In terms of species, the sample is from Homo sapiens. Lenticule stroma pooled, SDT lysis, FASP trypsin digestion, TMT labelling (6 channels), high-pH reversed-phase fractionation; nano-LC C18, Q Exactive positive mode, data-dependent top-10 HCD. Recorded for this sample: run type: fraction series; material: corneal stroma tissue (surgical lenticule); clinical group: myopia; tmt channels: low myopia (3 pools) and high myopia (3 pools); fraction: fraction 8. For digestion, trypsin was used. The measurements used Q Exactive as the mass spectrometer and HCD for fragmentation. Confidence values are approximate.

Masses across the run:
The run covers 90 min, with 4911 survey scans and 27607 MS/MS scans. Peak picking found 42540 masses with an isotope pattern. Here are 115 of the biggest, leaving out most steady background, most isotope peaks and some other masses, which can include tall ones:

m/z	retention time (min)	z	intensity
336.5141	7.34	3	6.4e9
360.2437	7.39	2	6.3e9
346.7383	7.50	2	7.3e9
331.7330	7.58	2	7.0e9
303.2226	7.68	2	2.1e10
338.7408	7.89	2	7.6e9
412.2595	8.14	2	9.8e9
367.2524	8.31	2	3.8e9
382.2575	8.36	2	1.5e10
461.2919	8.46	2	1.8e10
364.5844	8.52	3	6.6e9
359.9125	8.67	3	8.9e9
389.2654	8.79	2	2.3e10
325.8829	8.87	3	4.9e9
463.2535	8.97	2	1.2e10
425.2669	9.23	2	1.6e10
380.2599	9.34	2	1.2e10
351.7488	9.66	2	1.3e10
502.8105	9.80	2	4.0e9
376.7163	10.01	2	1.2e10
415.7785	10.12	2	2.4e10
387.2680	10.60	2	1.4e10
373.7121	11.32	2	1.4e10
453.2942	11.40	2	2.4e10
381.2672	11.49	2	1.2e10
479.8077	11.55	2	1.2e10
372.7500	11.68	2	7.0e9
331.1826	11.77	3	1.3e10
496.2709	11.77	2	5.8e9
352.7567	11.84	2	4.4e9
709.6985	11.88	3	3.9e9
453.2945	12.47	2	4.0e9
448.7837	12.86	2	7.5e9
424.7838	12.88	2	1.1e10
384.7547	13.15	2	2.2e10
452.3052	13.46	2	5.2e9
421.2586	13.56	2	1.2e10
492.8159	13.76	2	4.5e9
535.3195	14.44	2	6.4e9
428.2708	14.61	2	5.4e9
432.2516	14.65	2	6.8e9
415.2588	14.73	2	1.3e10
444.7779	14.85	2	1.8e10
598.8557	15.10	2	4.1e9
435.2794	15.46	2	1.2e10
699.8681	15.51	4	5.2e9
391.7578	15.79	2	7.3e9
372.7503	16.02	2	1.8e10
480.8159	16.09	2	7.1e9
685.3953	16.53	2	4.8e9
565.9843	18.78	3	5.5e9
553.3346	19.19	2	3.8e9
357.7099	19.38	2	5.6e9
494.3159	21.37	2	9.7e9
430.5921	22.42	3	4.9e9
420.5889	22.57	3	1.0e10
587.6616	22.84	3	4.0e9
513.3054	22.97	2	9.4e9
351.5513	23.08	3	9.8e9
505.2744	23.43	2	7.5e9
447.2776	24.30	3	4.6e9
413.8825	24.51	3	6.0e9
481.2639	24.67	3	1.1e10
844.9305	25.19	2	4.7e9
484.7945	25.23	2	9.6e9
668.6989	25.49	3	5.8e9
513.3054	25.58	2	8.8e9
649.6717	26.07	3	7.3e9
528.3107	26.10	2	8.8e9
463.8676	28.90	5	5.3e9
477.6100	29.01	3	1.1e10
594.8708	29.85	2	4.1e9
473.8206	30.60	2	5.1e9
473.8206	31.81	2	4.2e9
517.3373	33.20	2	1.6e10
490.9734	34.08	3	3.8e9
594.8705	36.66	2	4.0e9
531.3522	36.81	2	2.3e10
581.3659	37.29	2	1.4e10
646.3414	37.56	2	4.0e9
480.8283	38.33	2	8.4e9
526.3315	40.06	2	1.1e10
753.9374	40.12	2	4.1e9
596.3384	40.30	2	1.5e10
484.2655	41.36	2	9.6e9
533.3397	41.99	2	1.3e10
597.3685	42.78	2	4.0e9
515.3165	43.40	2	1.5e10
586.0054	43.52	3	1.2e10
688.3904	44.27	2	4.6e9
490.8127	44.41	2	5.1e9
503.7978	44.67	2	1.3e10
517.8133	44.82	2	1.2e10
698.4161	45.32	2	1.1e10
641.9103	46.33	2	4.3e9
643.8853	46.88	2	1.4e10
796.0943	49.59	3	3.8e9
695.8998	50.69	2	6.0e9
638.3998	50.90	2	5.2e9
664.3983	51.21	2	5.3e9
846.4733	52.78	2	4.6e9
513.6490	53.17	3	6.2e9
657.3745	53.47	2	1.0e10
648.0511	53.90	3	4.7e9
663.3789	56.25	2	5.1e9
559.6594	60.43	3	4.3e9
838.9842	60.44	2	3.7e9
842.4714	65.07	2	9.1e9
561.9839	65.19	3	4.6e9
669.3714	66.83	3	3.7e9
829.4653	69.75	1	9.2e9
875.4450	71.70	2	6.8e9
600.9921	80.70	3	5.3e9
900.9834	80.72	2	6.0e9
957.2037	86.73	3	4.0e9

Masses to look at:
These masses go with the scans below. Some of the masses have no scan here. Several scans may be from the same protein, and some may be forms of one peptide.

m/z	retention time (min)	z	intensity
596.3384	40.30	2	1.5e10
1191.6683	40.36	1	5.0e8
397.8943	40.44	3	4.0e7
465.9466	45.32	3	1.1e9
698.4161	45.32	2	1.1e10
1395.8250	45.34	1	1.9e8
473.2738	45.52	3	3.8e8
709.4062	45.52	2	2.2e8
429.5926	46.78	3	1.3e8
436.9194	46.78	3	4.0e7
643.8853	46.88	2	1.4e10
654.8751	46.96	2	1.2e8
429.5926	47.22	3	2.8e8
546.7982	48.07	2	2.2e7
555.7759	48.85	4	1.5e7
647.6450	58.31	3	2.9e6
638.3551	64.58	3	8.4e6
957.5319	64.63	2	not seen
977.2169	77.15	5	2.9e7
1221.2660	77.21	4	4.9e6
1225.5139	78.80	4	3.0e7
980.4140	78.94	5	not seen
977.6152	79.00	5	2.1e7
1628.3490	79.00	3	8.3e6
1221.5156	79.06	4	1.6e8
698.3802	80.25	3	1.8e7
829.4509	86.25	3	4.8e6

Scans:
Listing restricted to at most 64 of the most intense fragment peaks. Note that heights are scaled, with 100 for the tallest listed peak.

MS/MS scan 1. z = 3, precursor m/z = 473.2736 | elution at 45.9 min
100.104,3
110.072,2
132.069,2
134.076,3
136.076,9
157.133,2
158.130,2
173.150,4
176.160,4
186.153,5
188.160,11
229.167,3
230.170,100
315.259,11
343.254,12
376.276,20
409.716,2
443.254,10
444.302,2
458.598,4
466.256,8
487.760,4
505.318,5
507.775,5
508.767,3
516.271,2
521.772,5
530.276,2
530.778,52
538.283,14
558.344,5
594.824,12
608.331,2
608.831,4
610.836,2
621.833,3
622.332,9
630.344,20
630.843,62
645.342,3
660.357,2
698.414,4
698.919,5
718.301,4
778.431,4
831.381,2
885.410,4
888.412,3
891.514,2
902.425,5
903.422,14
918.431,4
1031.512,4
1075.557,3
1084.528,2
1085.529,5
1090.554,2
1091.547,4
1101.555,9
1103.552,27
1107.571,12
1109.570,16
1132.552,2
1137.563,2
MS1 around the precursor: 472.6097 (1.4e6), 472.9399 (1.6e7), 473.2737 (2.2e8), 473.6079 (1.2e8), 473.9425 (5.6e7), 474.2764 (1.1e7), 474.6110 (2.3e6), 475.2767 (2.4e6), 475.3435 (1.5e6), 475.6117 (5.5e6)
Matched peaks: immonium Y (136.076) | tag ion (230.170) | a1 (315.259) | b1 (343.254) | y1 (376.276) | b2 (444.302) | y6(2+) (487.760) | y7(2+) (538.283) | b3 (558.344) | b5 (778.431) | b6 (891.514) | y7 (1075.557)
Peptide matches:
  [+229.1629]-ITNYGIEK[+229.1629] with a sodium ion in place of a proton (+21.982 Da) (unlocalised)	0.40

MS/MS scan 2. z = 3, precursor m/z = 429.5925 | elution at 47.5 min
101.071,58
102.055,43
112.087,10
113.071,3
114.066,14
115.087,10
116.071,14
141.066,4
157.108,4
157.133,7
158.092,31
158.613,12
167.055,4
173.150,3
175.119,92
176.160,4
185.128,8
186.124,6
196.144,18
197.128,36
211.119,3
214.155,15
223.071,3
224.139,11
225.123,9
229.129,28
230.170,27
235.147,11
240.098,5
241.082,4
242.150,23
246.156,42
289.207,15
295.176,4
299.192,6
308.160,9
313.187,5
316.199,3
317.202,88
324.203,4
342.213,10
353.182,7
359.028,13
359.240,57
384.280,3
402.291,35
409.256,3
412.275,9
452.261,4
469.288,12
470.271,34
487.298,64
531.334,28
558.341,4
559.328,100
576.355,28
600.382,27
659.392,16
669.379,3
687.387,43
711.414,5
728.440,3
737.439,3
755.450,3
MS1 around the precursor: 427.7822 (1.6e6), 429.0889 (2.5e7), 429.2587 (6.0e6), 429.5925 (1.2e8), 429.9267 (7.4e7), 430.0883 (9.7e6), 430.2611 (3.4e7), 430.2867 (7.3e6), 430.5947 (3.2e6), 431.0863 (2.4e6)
Matched peaks: immonium Q (101.071) | immonium E (102.055) | immonium R-NH3 (112.087) | y1-H2O (157.108) | int. LA-CO (157.133) | y1-NH3 (158.092) | y1 (175.119) | int. LA (185.128) | int. QL-CO (214.155) | y2-NH3 (229.129) | tag ion (230.170) | int. QL (242.150) | y2 (246.156) | a1 (289.207) | int. QLA (313.187) | b1 (317.202) | y3-NH3 (342.213) | y3 (359.240) | a2 (402.291) | b2-H2O (412.275) | y4-H2O (469.288) | y4-NH3 (470.271) | y4 (487.298) | a3 (531.334) | b3 (559.328) | y5 (600.382) | a4 (659.392) | b4-H2O (669.379) | b4 (687.387) | y6-NH3 (711.414) | y6 (728.440)
Peptide matches:
  [+229.1629]-SLEQLQLAR	0.99

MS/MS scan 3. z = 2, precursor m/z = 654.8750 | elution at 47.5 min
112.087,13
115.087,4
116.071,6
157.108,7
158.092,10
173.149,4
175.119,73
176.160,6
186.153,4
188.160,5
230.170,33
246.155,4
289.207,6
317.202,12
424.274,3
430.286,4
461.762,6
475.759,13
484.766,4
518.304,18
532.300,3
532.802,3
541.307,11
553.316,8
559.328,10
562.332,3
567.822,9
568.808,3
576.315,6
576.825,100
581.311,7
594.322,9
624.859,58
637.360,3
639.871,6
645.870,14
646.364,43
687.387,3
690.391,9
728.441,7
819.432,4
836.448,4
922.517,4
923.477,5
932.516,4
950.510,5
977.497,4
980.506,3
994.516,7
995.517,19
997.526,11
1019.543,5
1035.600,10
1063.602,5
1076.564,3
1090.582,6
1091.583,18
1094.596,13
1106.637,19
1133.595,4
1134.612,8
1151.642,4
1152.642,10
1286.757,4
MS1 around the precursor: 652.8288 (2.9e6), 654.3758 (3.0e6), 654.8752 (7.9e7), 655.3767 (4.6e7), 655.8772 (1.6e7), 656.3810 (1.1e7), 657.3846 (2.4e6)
Compared with scan 2, this peptide measures about 21.98 Da heavier. Shared peaks include that scan's b1, y1, y2 and y6. Moved by the same mass: that scan's b3 to 581.311.
Matched peaks: immonium R-NH3 (112.087) | y1-H2O (157.108) | y1-NH3 (158.092) | y1 (175.119) | tag ion (230.170) | y2 (246.155) | a1 (289.207) | b1 (317.202) | b2 (430.286) | a3 (553.316) | b3 (581.311) | precursor-H2O(2+) (645.870) | precursor-NH3(2+) (646.364) | y6 (728.441) | a6 (922.517) | b6 (950.510) | a7 (1035.600) | b7 (1063.602)
Peptide matches:
  [+229.1629]-SLEQLQLAR and a sodium ion in place of a proton (+21.982 Da), position not fixed by the fragments	0.90

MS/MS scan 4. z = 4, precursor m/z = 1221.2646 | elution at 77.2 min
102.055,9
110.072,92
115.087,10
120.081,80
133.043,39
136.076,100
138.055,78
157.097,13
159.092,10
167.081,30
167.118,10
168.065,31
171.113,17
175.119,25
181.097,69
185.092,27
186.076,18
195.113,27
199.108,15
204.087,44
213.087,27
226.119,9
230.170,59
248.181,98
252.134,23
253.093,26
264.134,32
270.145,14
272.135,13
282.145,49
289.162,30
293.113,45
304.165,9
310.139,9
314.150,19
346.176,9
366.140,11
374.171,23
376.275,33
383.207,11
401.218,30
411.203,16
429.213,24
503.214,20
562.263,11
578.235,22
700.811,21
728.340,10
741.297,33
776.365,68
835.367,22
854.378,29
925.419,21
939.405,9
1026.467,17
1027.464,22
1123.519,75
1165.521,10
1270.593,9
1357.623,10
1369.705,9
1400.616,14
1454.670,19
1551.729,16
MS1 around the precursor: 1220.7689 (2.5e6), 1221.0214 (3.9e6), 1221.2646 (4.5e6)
Matched peaks: immonium E (102.055) | immonium H (110.072) | immonium F (120.081) | immonium C(cam) (133.043) | immonium Y (136.076) | int. PS-CO (157.097) | immonium W (159.092) | int. PS-H2O (167.081) | int. PP-CO (167.118) | int. PT-CO (171.113) | y1 (175.119) | int. PT-H2O (181.097) | int. PS (185.092) | int. PP (195.113) | int. PT (199.108) | tag ion (230.170) | int. PTA-H2O (252.134) | int. HD (253.093) | int. PPS-H2O (264.134) | int. PTA (270.145) | y2-NH3 (272.135) | int. PPS (282.145) | y2 (289.162) | int. YE (293.113) | int. FPT (346.176) | int. WTI-H2O (383.207) | int. WTI (401.218) | int. PPSF (429.213) | y9(2+) (562.263) | y4 (578.235) | b10-H2O(2+) (700.811) | y5 (741.297) | y13(2+) (776.365) | y6 (854.378) | y7 (925.419) | y8 (1026.467) | y8 13C (1027.464) | y9 (1123.519) | y10 (1270.593) | y11 (1357.623) | b10-H2O (1400.616) | y12 (1454.670) | y13 (1551.729)
Peptide matches:
  [+229.1629]-Q[+0.9840]VYEVHDSDDWTIHDFEC[+57.0215]PMEC[+57.0215]FC[+57.0215]PPSFPTALYC[+57.0215]ENR	0.65
  [+229.1629]-QVYEVHDSDDWTIHDFEC[+57.0215]PMEC[+57.0215]FC[+57.0215]PPSFPTALYC[+57.0215]ENR picked at isotope +1	0.25

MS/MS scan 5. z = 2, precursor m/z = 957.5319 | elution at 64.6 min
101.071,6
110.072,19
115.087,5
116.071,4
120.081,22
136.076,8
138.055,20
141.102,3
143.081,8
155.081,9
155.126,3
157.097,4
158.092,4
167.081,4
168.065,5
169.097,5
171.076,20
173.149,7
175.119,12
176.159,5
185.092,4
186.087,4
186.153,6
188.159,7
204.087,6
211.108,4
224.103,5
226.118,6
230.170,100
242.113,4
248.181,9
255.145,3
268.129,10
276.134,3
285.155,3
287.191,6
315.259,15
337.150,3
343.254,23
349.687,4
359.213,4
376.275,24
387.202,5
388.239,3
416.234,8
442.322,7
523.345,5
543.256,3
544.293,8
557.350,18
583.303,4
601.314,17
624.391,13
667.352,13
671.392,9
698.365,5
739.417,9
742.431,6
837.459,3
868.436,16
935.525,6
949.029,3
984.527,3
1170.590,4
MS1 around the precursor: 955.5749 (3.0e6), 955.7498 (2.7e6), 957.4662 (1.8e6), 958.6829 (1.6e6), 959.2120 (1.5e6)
Matched peaks: immonium F (120.081) | tag ion (230.170) | a1 (315.259) | b1 (343.254) | y1 (376.275) | b2 (442.322) | y2 (523.345) | b3 (557.350) | y3 (624.391) | b4 (671.392) | y4 (739.417) | b5 (742.431)
Peptide matches:
  [+229.1629]-LVDNAFQ[+0.9840]RDTFK[+229.1629] picked at isotope +1	0.85

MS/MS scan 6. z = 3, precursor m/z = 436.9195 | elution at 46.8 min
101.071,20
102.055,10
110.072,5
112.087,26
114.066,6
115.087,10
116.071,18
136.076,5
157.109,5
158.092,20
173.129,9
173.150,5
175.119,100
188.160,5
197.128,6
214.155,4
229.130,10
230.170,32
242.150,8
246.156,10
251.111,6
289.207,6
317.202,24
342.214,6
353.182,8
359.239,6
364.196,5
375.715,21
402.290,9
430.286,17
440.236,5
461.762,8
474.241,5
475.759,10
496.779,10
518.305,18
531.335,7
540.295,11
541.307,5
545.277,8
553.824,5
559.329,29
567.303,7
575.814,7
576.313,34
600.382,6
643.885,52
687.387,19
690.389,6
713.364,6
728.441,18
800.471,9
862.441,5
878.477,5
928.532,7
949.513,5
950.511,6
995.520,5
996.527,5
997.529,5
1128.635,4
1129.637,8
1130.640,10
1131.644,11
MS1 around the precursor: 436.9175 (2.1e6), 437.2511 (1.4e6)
Same neutral mass and time as scan 3, whose b2, b6, y2 and y6 are here too. So it is probably the same peptide, although on its own this scan gives no match.
Matched peaks: none
Peptide matches: none found

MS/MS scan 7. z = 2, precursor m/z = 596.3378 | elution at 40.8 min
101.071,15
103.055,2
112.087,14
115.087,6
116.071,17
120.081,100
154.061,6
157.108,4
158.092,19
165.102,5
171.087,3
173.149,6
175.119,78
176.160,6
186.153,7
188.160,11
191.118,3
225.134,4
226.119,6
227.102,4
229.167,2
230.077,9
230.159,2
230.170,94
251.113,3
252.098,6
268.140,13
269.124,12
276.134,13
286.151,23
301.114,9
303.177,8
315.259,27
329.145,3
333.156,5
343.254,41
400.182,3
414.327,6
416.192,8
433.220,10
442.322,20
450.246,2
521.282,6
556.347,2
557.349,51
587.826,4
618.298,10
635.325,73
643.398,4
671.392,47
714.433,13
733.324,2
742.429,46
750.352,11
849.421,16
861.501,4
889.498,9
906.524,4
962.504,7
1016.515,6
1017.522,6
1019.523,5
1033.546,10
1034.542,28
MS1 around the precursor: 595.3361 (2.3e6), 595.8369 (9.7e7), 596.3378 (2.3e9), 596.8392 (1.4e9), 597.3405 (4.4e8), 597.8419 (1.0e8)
Matched peaks: immonium Q (101.071) | immonium R-NH3 (112.087) | immonium F (120.081) | y1-H2O (157.108) | y1-NH3 (158.092) | y1 (175.119) | int. DN (230.077) | tag ion (230.170) | int. FQ (276.134) | y2-NH3 (286.151) | int. DNA (301.114) | y2 (303.177) | a1 (315.259) | int. VDN (329.145) | int. NAF (333.156) | b1 (343.254) | int. VDNA (400.182) | a2 (414.327) | y3-NH3 (433.220) | b2 (442.322) | y3 (450.246) | y4 (521.282) | b3 (557.349) | precursor-NH3(2+) (587.826) | y5-NH3 (618.298) | y5 (635.325) | a4 (643.398) | b4 (671.392) | a5 (714.433) | y6-NH3 (733.324) | b5 (742.429) | y6 (750.352) | y7 (849.421) | a6 (861.501) | b6 (889.498)
Peptide matches:
  [+229.1629]-LVDNAFQR	0.99

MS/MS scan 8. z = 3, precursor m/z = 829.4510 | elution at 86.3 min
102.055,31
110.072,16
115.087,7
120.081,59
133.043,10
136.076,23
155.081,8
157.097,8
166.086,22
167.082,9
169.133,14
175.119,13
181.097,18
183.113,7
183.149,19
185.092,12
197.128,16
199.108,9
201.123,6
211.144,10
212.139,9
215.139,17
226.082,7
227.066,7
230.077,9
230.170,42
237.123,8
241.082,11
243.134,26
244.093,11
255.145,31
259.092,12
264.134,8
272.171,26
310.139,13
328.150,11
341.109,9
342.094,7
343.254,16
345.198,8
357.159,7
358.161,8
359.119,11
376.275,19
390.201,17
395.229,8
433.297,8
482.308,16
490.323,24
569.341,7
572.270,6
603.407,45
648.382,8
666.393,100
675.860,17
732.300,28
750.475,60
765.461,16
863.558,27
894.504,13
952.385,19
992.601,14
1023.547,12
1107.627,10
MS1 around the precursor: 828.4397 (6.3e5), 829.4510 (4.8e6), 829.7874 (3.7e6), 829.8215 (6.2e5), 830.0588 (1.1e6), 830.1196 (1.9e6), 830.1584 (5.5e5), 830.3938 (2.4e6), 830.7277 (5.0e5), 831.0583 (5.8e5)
Matched peaks: immonium E (102.055) | immonium F (120.081) | int. PS-CO (157.097) | int. PS-H2O (167.082) | int. VP-CO (169.133) | y1 (175.119) | int. PL-CO (183.149) | int. PS (185.092) | int. VP (197.128) | int. PL (211.144) | int. LE-CO (215.139) | int. NE-H2O (226.082) | int. DN (230.077) | tag ion (230.170) | int. EE-H2O (241.082) | int. LE (243.134) | int. NE (244.093) | y2-NH3 (255.145) | int. EE (259.092) | y2 (272.171) | int. EDN-H2O (341.109) | b1 (343.254) | int. LED (358.161) | int. EDN (359.119) | int. FLE (390.201) | int. PSPL (395.229) | y4 (482.308) | b2 (490.323) | y5 (569.341) | b3 (603.407) | y6-H2O (648.382) | y6 (666.393) | b4 (750.475) | y7 (765.461) | b5 (863.558) | y8 (894.504) | b6 (992.601) | y9 (1023.547) | b7 (1107.627)
Peptide matches:
  [+229.1629]-LFLFLEDNELEEVPSPLPR	0.99

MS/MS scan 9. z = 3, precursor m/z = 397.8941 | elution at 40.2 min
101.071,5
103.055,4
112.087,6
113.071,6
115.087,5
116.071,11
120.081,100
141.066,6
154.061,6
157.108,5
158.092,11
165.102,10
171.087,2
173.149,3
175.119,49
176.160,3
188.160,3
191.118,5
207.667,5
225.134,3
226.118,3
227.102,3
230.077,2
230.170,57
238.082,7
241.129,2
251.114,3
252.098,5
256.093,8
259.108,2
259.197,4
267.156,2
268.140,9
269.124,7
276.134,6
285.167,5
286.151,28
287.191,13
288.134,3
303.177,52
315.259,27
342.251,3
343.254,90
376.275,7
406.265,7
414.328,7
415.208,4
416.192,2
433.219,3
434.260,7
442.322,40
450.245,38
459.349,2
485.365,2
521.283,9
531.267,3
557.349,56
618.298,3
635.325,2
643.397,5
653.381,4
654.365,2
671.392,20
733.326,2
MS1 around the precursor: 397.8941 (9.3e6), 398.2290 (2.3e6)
The same neutral mass as scan 7, at another charge. Recurring here: scan 7's b2, b3, b4, y1, y2, y3, y4 and y5.
Matched peaks: immonium Q (101.071) | immonium R-NH3 (112.087) | immonium F (120.081) | y1-H2O (157.108) | y1-NH3 (158.092) | y1 (175.119) | int. DN (230.077) | tag ion (230.170) | int. FQ (276.134) | y2-H2O (285.167) | y2-NH3 (286.151) | y2 (303.177) | a1 (315.259) | b1 (343.254) | a2 (414.328) | y3-NH3 (433.219) | b2 (442.322) | y3 (450.245) | y4 (521.283) | b3 (557.349) | y5-NH3 (618.298) | y5 (635.325) | a4 (643.397) | b4-H2O (653.381) | b4-NH3 (654.365) | b4 (671.392) | y6-NH3 (733.326)
Peptide matches:
  [+229.1629]-LVDNAFQR	0.99

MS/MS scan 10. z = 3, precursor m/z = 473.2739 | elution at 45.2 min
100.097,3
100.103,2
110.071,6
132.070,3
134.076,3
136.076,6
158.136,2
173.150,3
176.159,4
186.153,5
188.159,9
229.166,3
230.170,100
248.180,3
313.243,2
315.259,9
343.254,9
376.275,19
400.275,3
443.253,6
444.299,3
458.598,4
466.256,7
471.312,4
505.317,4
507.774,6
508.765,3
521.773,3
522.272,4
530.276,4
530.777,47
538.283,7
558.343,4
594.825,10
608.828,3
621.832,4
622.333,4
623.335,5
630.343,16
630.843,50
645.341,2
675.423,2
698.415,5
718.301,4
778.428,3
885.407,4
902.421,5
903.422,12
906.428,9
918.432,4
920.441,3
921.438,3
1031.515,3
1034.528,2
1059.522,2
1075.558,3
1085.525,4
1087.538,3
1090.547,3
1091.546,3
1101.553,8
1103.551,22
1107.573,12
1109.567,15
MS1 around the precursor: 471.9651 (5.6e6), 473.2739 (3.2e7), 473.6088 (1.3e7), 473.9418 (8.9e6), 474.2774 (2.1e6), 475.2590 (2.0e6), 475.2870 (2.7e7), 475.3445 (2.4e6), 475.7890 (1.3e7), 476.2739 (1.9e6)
Matched peaks: immonium Y (136.076) | tag ion (230.170) | a1 (315.259) | b1 (343.254) | y1 (376.275) | b2 (444.299) | y7(2+) (538.283) | b3 (558.343) | b5 (778.428) | y7 (1075.558)
Peptide matches:
  [+229.1629]-ITNYGIEK[+229.1629] + a sodium ion in place of a proton (+21.982 Da) (site open)	0.40

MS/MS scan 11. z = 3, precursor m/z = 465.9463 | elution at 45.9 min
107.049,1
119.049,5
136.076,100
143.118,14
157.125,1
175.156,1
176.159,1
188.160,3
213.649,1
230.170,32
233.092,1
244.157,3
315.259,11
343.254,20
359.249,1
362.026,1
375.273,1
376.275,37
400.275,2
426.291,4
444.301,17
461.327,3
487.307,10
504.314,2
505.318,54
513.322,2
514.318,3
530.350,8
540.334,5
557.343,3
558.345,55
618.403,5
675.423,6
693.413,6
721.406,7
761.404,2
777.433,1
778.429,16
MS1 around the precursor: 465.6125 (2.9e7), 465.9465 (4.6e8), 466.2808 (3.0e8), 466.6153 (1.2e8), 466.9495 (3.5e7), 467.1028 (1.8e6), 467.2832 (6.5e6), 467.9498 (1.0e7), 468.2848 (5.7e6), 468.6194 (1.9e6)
Matched peaks: immonium Y (136.076) | tag ion (230.170) | y2-H2O(2+) (244.157) | a1 (315.259) | b1 (343.254) | y1-NH3 (359.249) | y1 (376.275) | b2-H2O (426.291) | b2 (444.301) | y2-H2O (487.307) | y2 (505.318) | a3 (530.350) | b3-H2O (540.334) | b3 (558.345) | y3 (618.403) | y4 (675.423) | a4 (693.413) | b4 (721.406) | b5-NH3 (761.404) | b5 (778.429)
Peptide matches:
  [+229.1629]-ITNYGIEK[+229.1629]	0.99

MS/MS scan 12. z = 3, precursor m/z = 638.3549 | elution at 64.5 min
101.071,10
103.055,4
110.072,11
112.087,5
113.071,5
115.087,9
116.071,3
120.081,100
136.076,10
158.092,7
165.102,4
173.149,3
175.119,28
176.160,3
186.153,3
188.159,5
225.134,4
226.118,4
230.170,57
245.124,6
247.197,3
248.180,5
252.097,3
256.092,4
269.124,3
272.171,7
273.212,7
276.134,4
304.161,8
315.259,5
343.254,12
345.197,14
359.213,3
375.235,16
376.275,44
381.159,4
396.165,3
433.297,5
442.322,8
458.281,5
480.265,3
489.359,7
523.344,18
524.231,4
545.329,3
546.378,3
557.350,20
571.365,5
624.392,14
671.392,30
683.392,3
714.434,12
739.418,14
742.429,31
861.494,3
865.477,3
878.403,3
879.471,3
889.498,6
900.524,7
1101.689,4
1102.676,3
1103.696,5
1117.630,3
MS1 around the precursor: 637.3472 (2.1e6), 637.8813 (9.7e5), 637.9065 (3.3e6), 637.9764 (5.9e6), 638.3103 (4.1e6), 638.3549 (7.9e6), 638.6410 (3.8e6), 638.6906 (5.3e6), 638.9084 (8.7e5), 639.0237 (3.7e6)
Against scan 7, this peptide measures about 721.38 Da heavier. Shared peaks include scan 7's b1, b2, b3, b4, b5 and b6.
Matched peaks: immonium R-NH3 (112.087) | immonium F (120.081) | tag ion (230.170) | a1 (315.259) | b1 (343.254) | y1 (376.275) | b2 (442.322) | y2 (523.344) | b3 (557.350) | y3 (624.392) | b4 (671.392) | a5 (714.434) | y4 (739.418) | b5 (742.429) | b6 (889.498)
Peptide matches:
  [+229.1629]-LVDNAFQ[+0.9840]RDTFK[+229.1629]	0.85

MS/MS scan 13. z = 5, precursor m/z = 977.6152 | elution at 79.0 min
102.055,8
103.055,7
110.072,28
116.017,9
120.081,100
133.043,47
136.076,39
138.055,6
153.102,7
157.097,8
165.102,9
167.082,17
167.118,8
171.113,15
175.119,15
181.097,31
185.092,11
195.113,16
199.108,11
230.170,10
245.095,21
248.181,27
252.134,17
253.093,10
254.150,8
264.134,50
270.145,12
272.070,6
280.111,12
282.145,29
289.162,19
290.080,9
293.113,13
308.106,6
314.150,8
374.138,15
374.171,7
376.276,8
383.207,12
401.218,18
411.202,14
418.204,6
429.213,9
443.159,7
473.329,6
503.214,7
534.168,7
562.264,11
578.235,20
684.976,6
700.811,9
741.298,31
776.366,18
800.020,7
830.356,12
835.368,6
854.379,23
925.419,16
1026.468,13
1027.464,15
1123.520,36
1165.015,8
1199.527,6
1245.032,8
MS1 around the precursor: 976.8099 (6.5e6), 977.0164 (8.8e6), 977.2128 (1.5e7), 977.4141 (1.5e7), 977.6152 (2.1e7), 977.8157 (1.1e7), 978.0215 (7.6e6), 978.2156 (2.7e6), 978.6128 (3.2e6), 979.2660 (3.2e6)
Matched peaks: immonium E (102.055) | immonium H (110.072) | immonium F (120.081) | immonium C(cam) (133.043) | immonium Y (136.076) | int. PS-CO (157.097) | int. PS-H2O (167.082) | int. PP-CO (167.118) | int. PT-CO (171.113) | y1 (175.119) | int. PT-H2O (181.097) | int. PS (185.092) | int. PP (195.113) | int. PT (199.108) | tag ion (230.170) | int. PTA-H2O (252.134) | int. HD (253.093) | int. PPS-H2O (264.134) | int. PTA (270.145) | int. EC[+57.0215]-H2O (272.070) | int. C[+57.0215]F-CO (280.111) | int. PPS (282.145) | y2 (289.162) | int. EC[+57.0215] (290.080) | int. YE (293.113) | int. C[+57.0215]F (308.106) | int. WTI-H2O (383.207) | int. WTI (401.218) | y3 (418.204) | int. PPSF (429.213) | y9(2+) (562.264) | y4 (578.235) | b10-H2O(2+) (700.811) | y5 (741.298) | y13(2+) (776.366) | y6 (854.379) | y7 (925.419) | y8 (1026.468) | y8 13C (1027.464) | y9 (1123.520) | b17-H2O(2+) (1165.015) | b18-H2O(2+) (1245.032)
Peptide matches:
  [+229.1629]-Q[+0.9840]VYEVHDSDDWTIHDFEC[+57.0215]PMEC[+57.0215]FC[+57.0215]PPSFPTALYC[+57.0215]ENR picked at isotope +2	0.55
  [+229.1629]-QVYEVHDSDDWTIHDFEC[+57.0215]PMEC[+57.0215]FC[+57.0215]PPSFPTALYC[+57.0215]ENR picked at isotope +3	0.35

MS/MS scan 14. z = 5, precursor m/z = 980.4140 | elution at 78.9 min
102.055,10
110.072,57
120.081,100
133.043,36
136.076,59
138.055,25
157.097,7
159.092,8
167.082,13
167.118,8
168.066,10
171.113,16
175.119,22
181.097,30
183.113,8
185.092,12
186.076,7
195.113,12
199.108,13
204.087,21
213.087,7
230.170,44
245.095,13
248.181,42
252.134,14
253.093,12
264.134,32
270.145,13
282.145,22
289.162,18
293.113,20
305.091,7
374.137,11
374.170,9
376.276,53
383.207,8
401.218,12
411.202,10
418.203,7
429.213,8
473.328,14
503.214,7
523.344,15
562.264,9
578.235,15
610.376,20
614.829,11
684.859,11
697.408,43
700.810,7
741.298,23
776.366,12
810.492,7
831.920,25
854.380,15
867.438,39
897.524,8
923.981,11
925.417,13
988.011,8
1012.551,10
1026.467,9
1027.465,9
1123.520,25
Matched peaks: immonium E (102.055) | immonium H (110.072) | immonium F (120.081) | immonium C(cam) (133.043) | immonium Y (136.076) | immonium W (159.092) | y1 (175.119) | tag ion (230.170) | int. PTA-H2O (252.134) | int. PPS-H2O (264.134) | int. PTA (270.145) | int. PPS (282.145) | y2 (289.162) | int. PM[+15.9949]E (374.137) | int. WTI-H2O (383.207) | int. WTI (401.218) | y3 (418.203) | int. PPSF (429.213) | y9(2+) (562.264) | y4 (578.235) | b10-H2O(2+) (700.810) | y5 (741.298) | y13(2+) (776.366) | y6 (854.380) | y7 (925.417) | y8 (1026.467) | y8 13C (1027.465) | y9 (1123.520)
Peptide matches:
  [+229.1629]-Q[+0.9840]VYEVHDSDDWTIHDFEC[+57.0215]PM[+15.9949]EC[+57.0215]FC[+57.0215]PPSFPTALYC[+57.0215]ENR	0.35
  [+229.1629]-QVYEVHDSDDWTIHDFEC[+57.0215]PM[+15.9949]EC[+57.0215]FC[+57.0215]PPSFPTALYC[+57.0215]ENR picked at isotope +1	0.30
  [+229.1629]-QVYEVHDSDDWTIHDFEC[+57.0215]P[+15.9949]MEC[+57.0215]FC[+57.0215]PPSFPTALYC[+57.0215]ENR picked at isotope +1	0.10

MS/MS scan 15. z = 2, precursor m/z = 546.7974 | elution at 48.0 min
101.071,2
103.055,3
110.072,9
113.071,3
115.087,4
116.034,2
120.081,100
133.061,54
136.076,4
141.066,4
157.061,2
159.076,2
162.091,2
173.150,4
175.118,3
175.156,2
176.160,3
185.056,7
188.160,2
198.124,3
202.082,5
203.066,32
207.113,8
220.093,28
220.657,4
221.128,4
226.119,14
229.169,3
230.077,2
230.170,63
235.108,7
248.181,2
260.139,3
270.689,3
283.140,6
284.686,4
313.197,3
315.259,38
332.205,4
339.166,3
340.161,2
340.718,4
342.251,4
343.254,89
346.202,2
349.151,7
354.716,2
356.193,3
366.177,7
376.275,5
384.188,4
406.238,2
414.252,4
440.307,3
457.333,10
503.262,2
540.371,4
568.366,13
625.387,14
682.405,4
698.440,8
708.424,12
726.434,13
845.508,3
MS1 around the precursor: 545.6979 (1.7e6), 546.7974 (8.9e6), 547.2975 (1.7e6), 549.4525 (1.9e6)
Matched peaks: immonium Q (101.071) | y1-NH3 (116.034) | immonium F (120.081) | y1 (133.061) | int. GT-H2O (141.066) | int. GT (159.076) | int. PQ-CO (198.124) | y2-H2O (202.082) | y2-NH3 (203.066) | int. FS-CO (207.113) | y2 (220.093) | int. PQ (226.119) | tag ion (230.170) | int. FS (235.108) | int. PQG (283.140) | a1 (315.259) | b1 (343.254) | y3-H2O (349.151) | int. PQGT (384.188) | b2 (440.307) | a3 (540.371) | b3 (568.366) | b4 (625.387) | a5 (698.440) | b5-H2O (708.424) | b5 (726.434)
Peptide matches:
  [+229.1629]-IPQGTFSN	0.99

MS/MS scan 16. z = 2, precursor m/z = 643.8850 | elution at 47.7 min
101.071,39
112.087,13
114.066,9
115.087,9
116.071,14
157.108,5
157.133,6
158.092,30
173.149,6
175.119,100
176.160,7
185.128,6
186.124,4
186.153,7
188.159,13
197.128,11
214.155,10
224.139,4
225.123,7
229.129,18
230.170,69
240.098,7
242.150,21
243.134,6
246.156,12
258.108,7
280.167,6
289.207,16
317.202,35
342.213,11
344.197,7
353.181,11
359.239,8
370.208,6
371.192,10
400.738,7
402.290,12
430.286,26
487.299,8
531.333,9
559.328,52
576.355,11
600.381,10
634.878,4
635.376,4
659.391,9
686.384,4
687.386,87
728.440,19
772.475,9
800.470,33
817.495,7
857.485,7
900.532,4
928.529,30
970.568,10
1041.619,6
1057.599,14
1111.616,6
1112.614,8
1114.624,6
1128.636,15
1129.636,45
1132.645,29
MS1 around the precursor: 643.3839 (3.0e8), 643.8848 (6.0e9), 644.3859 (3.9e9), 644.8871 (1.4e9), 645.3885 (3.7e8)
The same neutral mass as scan 2, at another charge and at about the same time. The peaks in common include scan 2's b3, b4, y1, y2, y3, y4, y5 and y6.
Matched peaks: immonium Q (101.071) | immonium R-NH3 (112.087) | y1-H2O (157.108) | int. LA-CO (157.133) | y1-NH3 (158.092) | y1 (175.119) | int. LA (185.128) | int. QL-CO (214.155) | int. LE-H2O (225.123) | y2-NH3 (229.129) | tag ion (230.170) | int. EQ-H2O (240.098) | int. QL (242.150) | int. LE (243.134) | y2 (246.156) | int. EQ (258.108) | a1 (289.207) | b1 (317.202) | y3-NH3 (342.213) | int. LEQ-H2O (353.181) | y3 (359.239) | int. QLQ (370.208) | int. LEQ (371.192) | a2 (402.290) | b2 (430.286) | y4 (487.299) | a3 (531.333) | b3 (559.328) | y5 (600.381) | precursor-H2O(2+) (634.878) | precursor-NH3(2+) (635.376) | a4 (659.391) | b4 (687.386) | y6 (728.440) | a5 (772.475) | b5 (800.470) | y7 (857.485) | a6 (900.532) | b6 (928.529) | y8 (970.568) | b7 (1041.619)
Peptide matches:
  [+229.1629]-SLEQLQLAR	0.99

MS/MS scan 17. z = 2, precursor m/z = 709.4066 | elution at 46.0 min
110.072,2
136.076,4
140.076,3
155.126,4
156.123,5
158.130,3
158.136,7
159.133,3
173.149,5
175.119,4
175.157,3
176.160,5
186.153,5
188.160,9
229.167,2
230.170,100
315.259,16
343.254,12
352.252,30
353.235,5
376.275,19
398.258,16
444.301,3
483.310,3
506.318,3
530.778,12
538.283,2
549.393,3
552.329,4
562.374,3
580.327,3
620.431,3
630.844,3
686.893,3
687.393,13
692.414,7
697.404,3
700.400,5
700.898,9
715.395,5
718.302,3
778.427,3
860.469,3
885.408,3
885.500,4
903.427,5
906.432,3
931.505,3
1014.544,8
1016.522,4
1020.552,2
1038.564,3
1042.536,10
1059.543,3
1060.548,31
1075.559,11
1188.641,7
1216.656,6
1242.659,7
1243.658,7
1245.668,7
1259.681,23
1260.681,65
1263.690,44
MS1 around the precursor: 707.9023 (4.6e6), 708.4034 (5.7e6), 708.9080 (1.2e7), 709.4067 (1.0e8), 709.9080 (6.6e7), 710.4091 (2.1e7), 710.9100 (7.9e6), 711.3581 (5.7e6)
Against scan 11, this peptide measures about 21.98 Da heavier. The peaks in common include that scan's b1, b2, b5 and y1. Moved by the same mass: that scan's y4 to 697.404.
Matched peaks: immonium Y (136.076) | tag ion (230.170) | a1 (315.259) | b1 (343.254) | y1 (376.275) | b2 (444.301) | y7(2+) (538.283) | y4 (697.404) | precursor-H2O(2+) (700.400) | precursor-NH3(2+) (700.898) | b5 (778.427) | y5 (860.469) | a7 (1014.544) | b7 (1042.536) | y7 (1075.559)
Peptide matches:
  [+229.1629]-ITNYGIEK[+229.1629] plus a sodium ion in place of a proton (+21.982 Da), site not determined	0.75

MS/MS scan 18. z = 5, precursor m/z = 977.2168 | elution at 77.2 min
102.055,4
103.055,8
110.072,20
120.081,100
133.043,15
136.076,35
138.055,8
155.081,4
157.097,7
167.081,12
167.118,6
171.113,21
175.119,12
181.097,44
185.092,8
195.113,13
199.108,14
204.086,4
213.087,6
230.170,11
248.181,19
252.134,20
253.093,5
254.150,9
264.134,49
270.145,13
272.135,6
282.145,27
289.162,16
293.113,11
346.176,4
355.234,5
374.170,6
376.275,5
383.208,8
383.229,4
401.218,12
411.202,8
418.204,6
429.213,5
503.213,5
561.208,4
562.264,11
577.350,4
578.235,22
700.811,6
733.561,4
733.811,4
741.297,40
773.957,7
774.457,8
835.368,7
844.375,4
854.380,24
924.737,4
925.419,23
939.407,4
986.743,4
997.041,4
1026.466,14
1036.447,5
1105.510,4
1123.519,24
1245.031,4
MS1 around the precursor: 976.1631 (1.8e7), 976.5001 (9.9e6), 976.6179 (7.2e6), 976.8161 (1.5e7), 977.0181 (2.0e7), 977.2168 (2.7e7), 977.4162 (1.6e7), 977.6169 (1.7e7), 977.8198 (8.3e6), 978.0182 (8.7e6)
Matched peaks: immonium E (102.055) | immonium H (110.072) | immonium F (120.081) | immonium C(cam) (133.043) | immonium Y (136.076) | int. PS-CO (157.097) | int. PS-H2O (167.081) | int. PP-CO (167.118) | int. PT-CO (171.113) | y1 (175.119) | int. PT-H2O (181.097) | int. PS (185.092) | int. PP (195.113) | int. PT (199.108) | tag ion (230.170) | int. PTA-H2O (252.134) | int. HD (253.093) | int. PPS-H2O (264.134) | int. PTA (270.145) | y2-NH3 (272.135) | int. PPS (282.145) | y2 (289.162) | int. YE (293.113) | int. FPT (346.176) | int. WTI-H2O (383.208) | int. PTAL (383.229) | int. WTI (401.218) | y3 (418.204) | int. PPSF (429.213) | y4-NH3 (561.208) | y9(2+) (562.264) | y4 (578.235) | b10-NH3(2+) (700.811) | y5 (741.297) | b12-NH3(2+) (844.375) | y6 (854.380) | y7 (925.419) | y8 (1026.466) | y9-H2O (1105.510) | y9 (1123.519) | b18-NH3(2+) (1245.031)
Peptide matches:
  [+229.1629]-QVYEVHDSDDWTIHDFEC[+57.0215]PMEC[+57.0215]FC[+57.0215]PPSFPTALYC[+57.0215]ENR picked at isotope +1	0.80
  [+229.1629]-Q[+0.9840]VYEVHDSDDWTIHDFEC[+57.0215]PMEC[+57.0215]FC[+57.0215]PPSFPTALYC[+57.0215]ENR	0.10

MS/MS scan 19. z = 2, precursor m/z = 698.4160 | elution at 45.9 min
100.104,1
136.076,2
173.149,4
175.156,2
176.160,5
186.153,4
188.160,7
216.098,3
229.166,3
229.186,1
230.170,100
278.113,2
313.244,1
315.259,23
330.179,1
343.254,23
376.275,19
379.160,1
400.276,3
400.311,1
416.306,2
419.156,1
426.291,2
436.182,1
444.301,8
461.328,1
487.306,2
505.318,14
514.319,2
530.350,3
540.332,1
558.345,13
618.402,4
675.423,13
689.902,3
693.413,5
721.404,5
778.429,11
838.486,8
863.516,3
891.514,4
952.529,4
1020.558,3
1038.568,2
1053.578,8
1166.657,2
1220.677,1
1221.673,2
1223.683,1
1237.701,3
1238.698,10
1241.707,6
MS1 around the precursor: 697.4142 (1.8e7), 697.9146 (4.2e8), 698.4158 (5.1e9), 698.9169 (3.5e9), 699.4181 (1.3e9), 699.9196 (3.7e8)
The same neutral mass as scan 11, at another charge and at about the same time. Recurring here: that scan's b2, b3, b4, b5, y1, y2, y3 and y4.
Matched peaks: immonium Y (136.076) | int. TN (216.098) | tag ion (230.170) | int. NY (278.113) | a1 (315.259) | b1 (343.254) | y1 (376.275) | int. TNY (379.160) | a2 (416.306) | b2-H2O (426.291) | int. TNYG (436.182) | b2 (444.301) | y2-H2O (487.306) | y2 (505.318) | a3 (530.350) | b3-H2O (540.332) | b3 (558.345) | y3 (618.402) | y4 (675.423) | precursor-NH3(2+) (689.902) | a4 (693.413) | b4 (721.404) | b5 (778.429) | y5 (838.486) | a6 (863.516) | b6 (891.514) | y6 (952.529) | b7 (1020.558) | y7 (1053.578)
Peptide matches:
  [+229.1629]-ITNYGIEK[+229.1629]	0.99

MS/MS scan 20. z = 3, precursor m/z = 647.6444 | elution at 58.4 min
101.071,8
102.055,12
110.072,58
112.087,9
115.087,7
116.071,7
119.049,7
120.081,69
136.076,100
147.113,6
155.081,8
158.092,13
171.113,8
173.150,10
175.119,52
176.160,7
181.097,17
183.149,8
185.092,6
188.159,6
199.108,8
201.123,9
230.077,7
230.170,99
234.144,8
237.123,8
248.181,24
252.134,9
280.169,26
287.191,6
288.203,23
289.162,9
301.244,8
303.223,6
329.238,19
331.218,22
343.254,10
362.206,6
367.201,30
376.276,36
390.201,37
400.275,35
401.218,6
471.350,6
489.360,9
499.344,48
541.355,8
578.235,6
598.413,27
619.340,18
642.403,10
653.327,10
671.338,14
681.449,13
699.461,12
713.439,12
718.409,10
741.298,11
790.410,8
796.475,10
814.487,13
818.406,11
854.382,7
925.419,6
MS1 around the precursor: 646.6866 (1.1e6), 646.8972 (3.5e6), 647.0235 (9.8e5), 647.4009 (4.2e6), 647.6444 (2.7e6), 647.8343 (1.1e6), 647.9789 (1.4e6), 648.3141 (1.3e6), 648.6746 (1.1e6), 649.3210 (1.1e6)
Matched peaks: immonium E (102.055) | immonium R-NH3 (112.087) | immonium F (120.081) | immonium Y (136.076) | y1-NH3 (158.092) | y1 (175.119) | tag ion (230.170) | y2 (289.162) | a1 (362.206) | b1 (390.201) | y4 (578.235) | b4-H2O (653.327) | b4 (671.338) | y5 (741.298) | a5 (790.410) | b5 (818.406) | y6 (854.382) | y7 (925.419)
Peptide matches:
  [+229.1629]-C[+57.0215]PPSFPTALYC[+57.0215]ENR	0.99

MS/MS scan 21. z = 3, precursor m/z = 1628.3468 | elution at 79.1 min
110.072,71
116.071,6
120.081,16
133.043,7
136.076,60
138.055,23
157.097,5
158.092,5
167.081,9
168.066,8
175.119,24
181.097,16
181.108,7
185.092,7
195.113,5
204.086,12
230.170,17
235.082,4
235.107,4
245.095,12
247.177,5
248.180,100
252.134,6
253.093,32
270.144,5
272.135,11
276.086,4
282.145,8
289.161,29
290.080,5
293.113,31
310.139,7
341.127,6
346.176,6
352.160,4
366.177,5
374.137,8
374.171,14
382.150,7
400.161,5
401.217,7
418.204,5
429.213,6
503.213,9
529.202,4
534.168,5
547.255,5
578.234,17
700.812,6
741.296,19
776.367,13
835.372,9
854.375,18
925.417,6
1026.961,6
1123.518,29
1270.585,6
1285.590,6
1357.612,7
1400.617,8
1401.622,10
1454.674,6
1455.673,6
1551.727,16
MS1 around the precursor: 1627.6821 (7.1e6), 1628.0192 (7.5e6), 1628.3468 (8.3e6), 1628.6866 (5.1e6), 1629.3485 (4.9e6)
Matched peaks: immonium H (110.072) | immonium F (120.081) | immonium C(cam) (133.043) | immonium Y (136.076) | int. PS-CO (157.097) | y1-NH3 (158.092) | int. PS-H2O (167.081) | y1 (175.119) | int. PS (185.092) | int. PP (195.113) | tag ion (230.170) | int. SF (235.107) | int. PTA-H2O (252.134) | int. HD (253.093) | int. PTA (270.144) | y2-NH3 (272.135) | int. PPS (282.145) | y2 (289.161) | int. EC[+57.0215] (290.080) | int. YE (293.113) | int. FPT (346.176) | int. VHD (352.160) | int. EVH (366.177) | int. HDF (400.161) | int. WTI (401.217) | y3 (418.204) | int. PPSF (429.213) | int. HDFE (529.202) | y4 (578.234) | b10-H2O(2+) (700.812) | y5 (741.296) | y13(2+) (776.367) | y6 (854.375) | y7 (925.417) | b15-H2O(2+) (1026.961) | y9 (1123.518) | y10 (1270.585) | b9-H2O (1285.590) | y11 (1357.612) | b10-H2O (1400.617) | b10-H2O 13C (1401.622) | y12 (1454.674) | y12 13C (1455.673) | y13 (1551.727)
Peptide matches:
  [+229.1629]-Q[+0.9840]VYEVHDSDDWTIHDFEC[+57.0215]PMEC[+57.0215]FC[+57.0215]PPSFPTALYC[+57.0215]ENR picked at isotope +1	0.50
  [+229.1629]-QVYEVHDSDDWTIHDFEC[+57.0215]PMEC[+57.0215]FC[+57.0215]PPSFPTALYC[+57.0215]ENR picked at isotope +2	0.40

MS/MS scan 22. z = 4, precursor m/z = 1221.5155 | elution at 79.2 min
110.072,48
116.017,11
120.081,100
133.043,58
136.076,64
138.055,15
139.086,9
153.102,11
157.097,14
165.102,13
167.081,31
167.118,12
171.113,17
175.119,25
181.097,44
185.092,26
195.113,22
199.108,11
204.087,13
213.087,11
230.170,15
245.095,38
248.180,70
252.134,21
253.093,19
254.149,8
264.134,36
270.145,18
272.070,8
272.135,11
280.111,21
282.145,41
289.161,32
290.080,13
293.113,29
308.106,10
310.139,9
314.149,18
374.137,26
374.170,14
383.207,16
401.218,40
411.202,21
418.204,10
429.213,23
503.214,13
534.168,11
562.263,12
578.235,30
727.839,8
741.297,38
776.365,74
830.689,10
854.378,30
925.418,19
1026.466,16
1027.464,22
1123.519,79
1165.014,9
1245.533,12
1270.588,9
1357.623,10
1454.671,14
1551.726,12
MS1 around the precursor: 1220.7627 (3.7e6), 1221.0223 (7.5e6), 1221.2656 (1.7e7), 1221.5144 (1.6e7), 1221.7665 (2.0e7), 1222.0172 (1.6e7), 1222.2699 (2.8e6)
Matched peaks: immonium H (110.072) | immonium F (120.081) | immonium C(cam) (133.043) | immonium Y (136.076) | int. PS-CO (157.097) | int. PS-H2O (167.081) | int. PP-CO (167.118) | int. PT-CO (171.113) | y1 (175.119) | int. PT-H2O (181.097) | int. PS (185.092) | int. PP (195.113) | int. PT (199.108) | tag ion (230.170) | int. PTA-H2O (252.134) | int. HD (253.093) | int. PPS-H2O (264.134) | int. PTA (270.145) | int. EC[+57.0215]-H2O (272.070) | y2-NH3 (272.135) | int. C[+57.0215]F-CO (280.111) | int. PPS (282.145) | y2 (289.161) | int. EC[+57.0215] (290.080) | int. YE (293.113) | int. C[+57.0215]F (308.106) | int. WTI-H2O (383.207) | int. WTI (401.218) | y3 (418.204) | int. PPSF (429.213) | y9(2+) (562.263) | y4 (578.235) | y12(2+) (727.839) | y5 (741.297) | y13(2+) (776.365) | y6 (854.378) | y7 (925.418) | y8 (1026.466) | y8 13C (1027.464) | y9 (1123.519) | b17-H2O(2+) (1165.014) | b18-NH3(2+) (1245.533) | y10 (1270.588) | y11 (1357.623) | y12 (1454.671) | y13 (1551.726)
Peptide matches:
  [+229.1629]-Q[+0.9840]VYEVHDSDDWTIHDFEC[+57.0215]PMEC[+57.0215]FC[+57.0215]PPSFPTALYC[+57.0215]ENR picked at isotope +1	0.60
  [+229.1629]-QVYEVHDSDDWTIHDFEC[+57.0215]PMEC[+57.0215]FC[+57.0215]PPSFPTALYC[+57.0215]ENR picked at isotope +2	0.30

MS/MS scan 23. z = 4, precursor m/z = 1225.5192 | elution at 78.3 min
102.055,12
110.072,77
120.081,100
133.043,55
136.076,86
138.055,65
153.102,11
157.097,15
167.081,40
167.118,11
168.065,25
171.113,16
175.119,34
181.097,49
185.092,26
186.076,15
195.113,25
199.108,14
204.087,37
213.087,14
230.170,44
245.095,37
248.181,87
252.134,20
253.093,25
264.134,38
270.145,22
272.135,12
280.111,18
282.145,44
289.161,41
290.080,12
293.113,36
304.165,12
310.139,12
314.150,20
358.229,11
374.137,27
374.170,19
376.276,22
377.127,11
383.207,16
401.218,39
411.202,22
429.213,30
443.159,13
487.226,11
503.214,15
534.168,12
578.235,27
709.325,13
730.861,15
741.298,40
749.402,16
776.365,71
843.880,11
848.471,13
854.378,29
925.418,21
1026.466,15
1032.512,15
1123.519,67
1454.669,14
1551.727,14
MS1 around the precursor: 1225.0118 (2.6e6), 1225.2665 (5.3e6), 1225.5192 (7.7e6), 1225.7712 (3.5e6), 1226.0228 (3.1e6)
Matched peaks: immonium E (102.055) | immonium H (110.072) | immonium F (120.081) | immonium C(cam) (133.043) | immonium Y (136.076) | y1 (175.119) | tag ion (230.170) | int. PTA-H2O (252.134) | int. PPS-H2O (264.134) | int. PTA (270.145) | y2-NH3 (272.135) | int. PPS (282.145) | y2 (289.161) | b1 (358.229) | int. PM[+15.9949]E (374.137) | int. WTI-H2O (383.207) | int. WTI (401.218) | int. PPSF (429.213) | int. EC[+57.0215]PM[+15.9949] (534.168) | y4 (578.235) | b10(2+) (709.325) | y5 (741.298) | b4 (749.402) | y13(2+) (776.365) | b12-H2O(2+) (843.880) | b5 (848.471) | y6 (854.378) | y7 (925.418) | y8 (1026.466) | y9 (1123.519) | y12 (1454.669) | y13 (1551.727)
Peptide matches:
  [+229.1629]-QVYEVHDSDDWTIHDFEC[+57.0215]PM[+15.9949]EC[+57.0215]FC[+57.0215]PPSFPTALYC[+57.0215]ENR picked at isotope +2	0.55
  [+229.1629]-QVYEVHDSDDWTIHDFEC[+57.0215]P[+15.9949]MEC[+57.0215]FC[+57.0215]PPSFPTALYC[+57.0215]ENR picked at isotope +2	0.20
  [+229.1629]-QVYEVHDSDDW[+15.9949]TIHDFEC[+57.0215]PMEC[+57.0215]FC[+57.0215]PPSFPTALYC[+57.0215]ENR picked at isotope +2	0.10
  [+229.1629]-QVYEVHDSDDWTIH[+15.9949]DFEC[+57.0215]PMEC[+57.0215]FC[+57.0215]PPSFPTALYC[+57.0215]ENR picked at isotope +2	0.05

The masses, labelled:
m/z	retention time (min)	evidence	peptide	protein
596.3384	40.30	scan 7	[+229.1629]-LVDNAFQR	KERA
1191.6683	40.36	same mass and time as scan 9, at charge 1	[+229.1629]-LVDNAFQR	KERA
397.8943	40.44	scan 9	[+229.1629]-LVDNAFQR	KERA
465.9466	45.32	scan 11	[+229.1629]-ITNYGIEK[+229.1629]	KERA
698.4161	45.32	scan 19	[+229.1629]-ITNYGIEK[+229.1629]	KERA
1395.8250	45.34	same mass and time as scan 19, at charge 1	[+229.1629]-ITNYGIEK[+229.1629]	KERA
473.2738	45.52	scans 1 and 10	[+229.1629]-ITNYGIEK[+229.1629] with a sodium ion in place of a proton (+21.982 Da); the site is not settled (only a guess)	KERA, if the peptide is right
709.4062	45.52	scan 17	[+229.1629]-ITNYGIEK[+229.1629] plus a sodium ion in place of a proton (+21.982 Da), site not determined (uncertain)	KERA, if the peptide is right
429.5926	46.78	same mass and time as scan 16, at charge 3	[+229.1629]-SLEQLQLAR	KERA
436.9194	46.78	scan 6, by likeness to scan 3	[+229.1629]-SLEQLQLAR + a sodium ion in place of a proton (+21.982 Da) (site open)	KERA
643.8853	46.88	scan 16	[+229.1629]-SLEQLQLAR	KERA
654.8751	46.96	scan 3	[+229.1629]-SLEQLQLAR plus a sodium ion in place of a proton (+21.982 Da), site not determined	KERA
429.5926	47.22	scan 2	[+229.1629]-SLEQLQLAR	KERA
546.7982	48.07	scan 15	[+229.1629]-IPQGTFSN	KERA
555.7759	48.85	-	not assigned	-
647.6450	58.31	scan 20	[+229.1629]-C[+57.0215]PPSFPTALYC[+57.0215]ENR	KERA
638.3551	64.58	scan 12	[+229.1629]-LVDNAFQ[+0.9840]RDTFK[+229.1629]	KERA
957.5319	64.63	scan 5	[+229.1629]-LVDNAFQ[+0.9840]RDTFK[+229.1629] picked at isotope +1	KERA
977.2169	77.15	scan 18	[+229.1629]-QVYEVHDSDDWTIHDFEC[+57.0215]PMEC[+57.0215]FC[+57.0215]PPSFPTALYC[+57.0215]ENR picked at isotope +1 (uncertain)	KERA
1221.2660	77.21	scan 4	[+229.1629]-Q[+0.9840]VYEVHDSDDWTIHDFEC[+57.0215]PMEC[+57.0215]FC[+57.0215]PPSFPTALYC[+57.0215]ENR (uncertain)	KERA
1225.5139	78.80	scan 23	[+229.1629]-QVYEVHDSDDWTIHDFEC[+57.0215]PM[+15.9949]EC[+57.0215]FC[+57.0215]PPSFPTALYC[+57.0215]ENR picked at isotope +2 (site uncertain)	KERA
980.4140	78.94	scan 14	[+229.1629]-Q[+0.9840]VYEVHDSDDWTIHDFEC[+57.0215]PM[+15.9949]EC[+57.0215]FC[+57.0215]PPSFPTALYC[+57.0215]ENR (only a guess)	KERA, if the peptide is right
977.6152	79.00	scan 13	[+229.1629]-Q[+0.9840]VYEVHDSDDWTIHDFEC[+57.0215]PMEC[+57.0215]FC[+57.0215]PPSFPTALYC[+57.0215]ENR picked at isotope +2 (uncertain)	KERA
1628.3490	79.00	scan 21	[+229.1629]-Q[+0.9840]VYEVHDSDDWTIHDFEC[+57.0215]PMEC[+57.0215]FC[+57.0215]PPSFPTALYC[+57.0215]ENR picked at isotope +1 (uncertain)	KERA
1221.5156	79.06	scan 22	[+229.1629]-Q[+0.9840]VYEVHDSDDWTIHDFEC[+57.0215]PMEC[+57.0215]FC[+57.0215]PPSFPTALYC[+57.0215]ENR picked at isotope +1 (uncertain)	KERA
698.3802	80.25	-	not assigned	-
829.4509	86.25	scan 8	[+229.1629]-LFLFLEDNELEEVPSPLPR	KERA

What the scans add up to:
- Scans 2, 3, 4, 5, 7, 8, 9, 11, 12, 13, 15, 16, 18, 19, 20, 21, 22 and 23: 8 peptides of Keratocan (KERA, O60938). These scans cover residues 25-61, 107-114, 124-151, 157-164 and 178-189 of its 352 residues. Scans 1, 10, 14 and 17 may belong here too.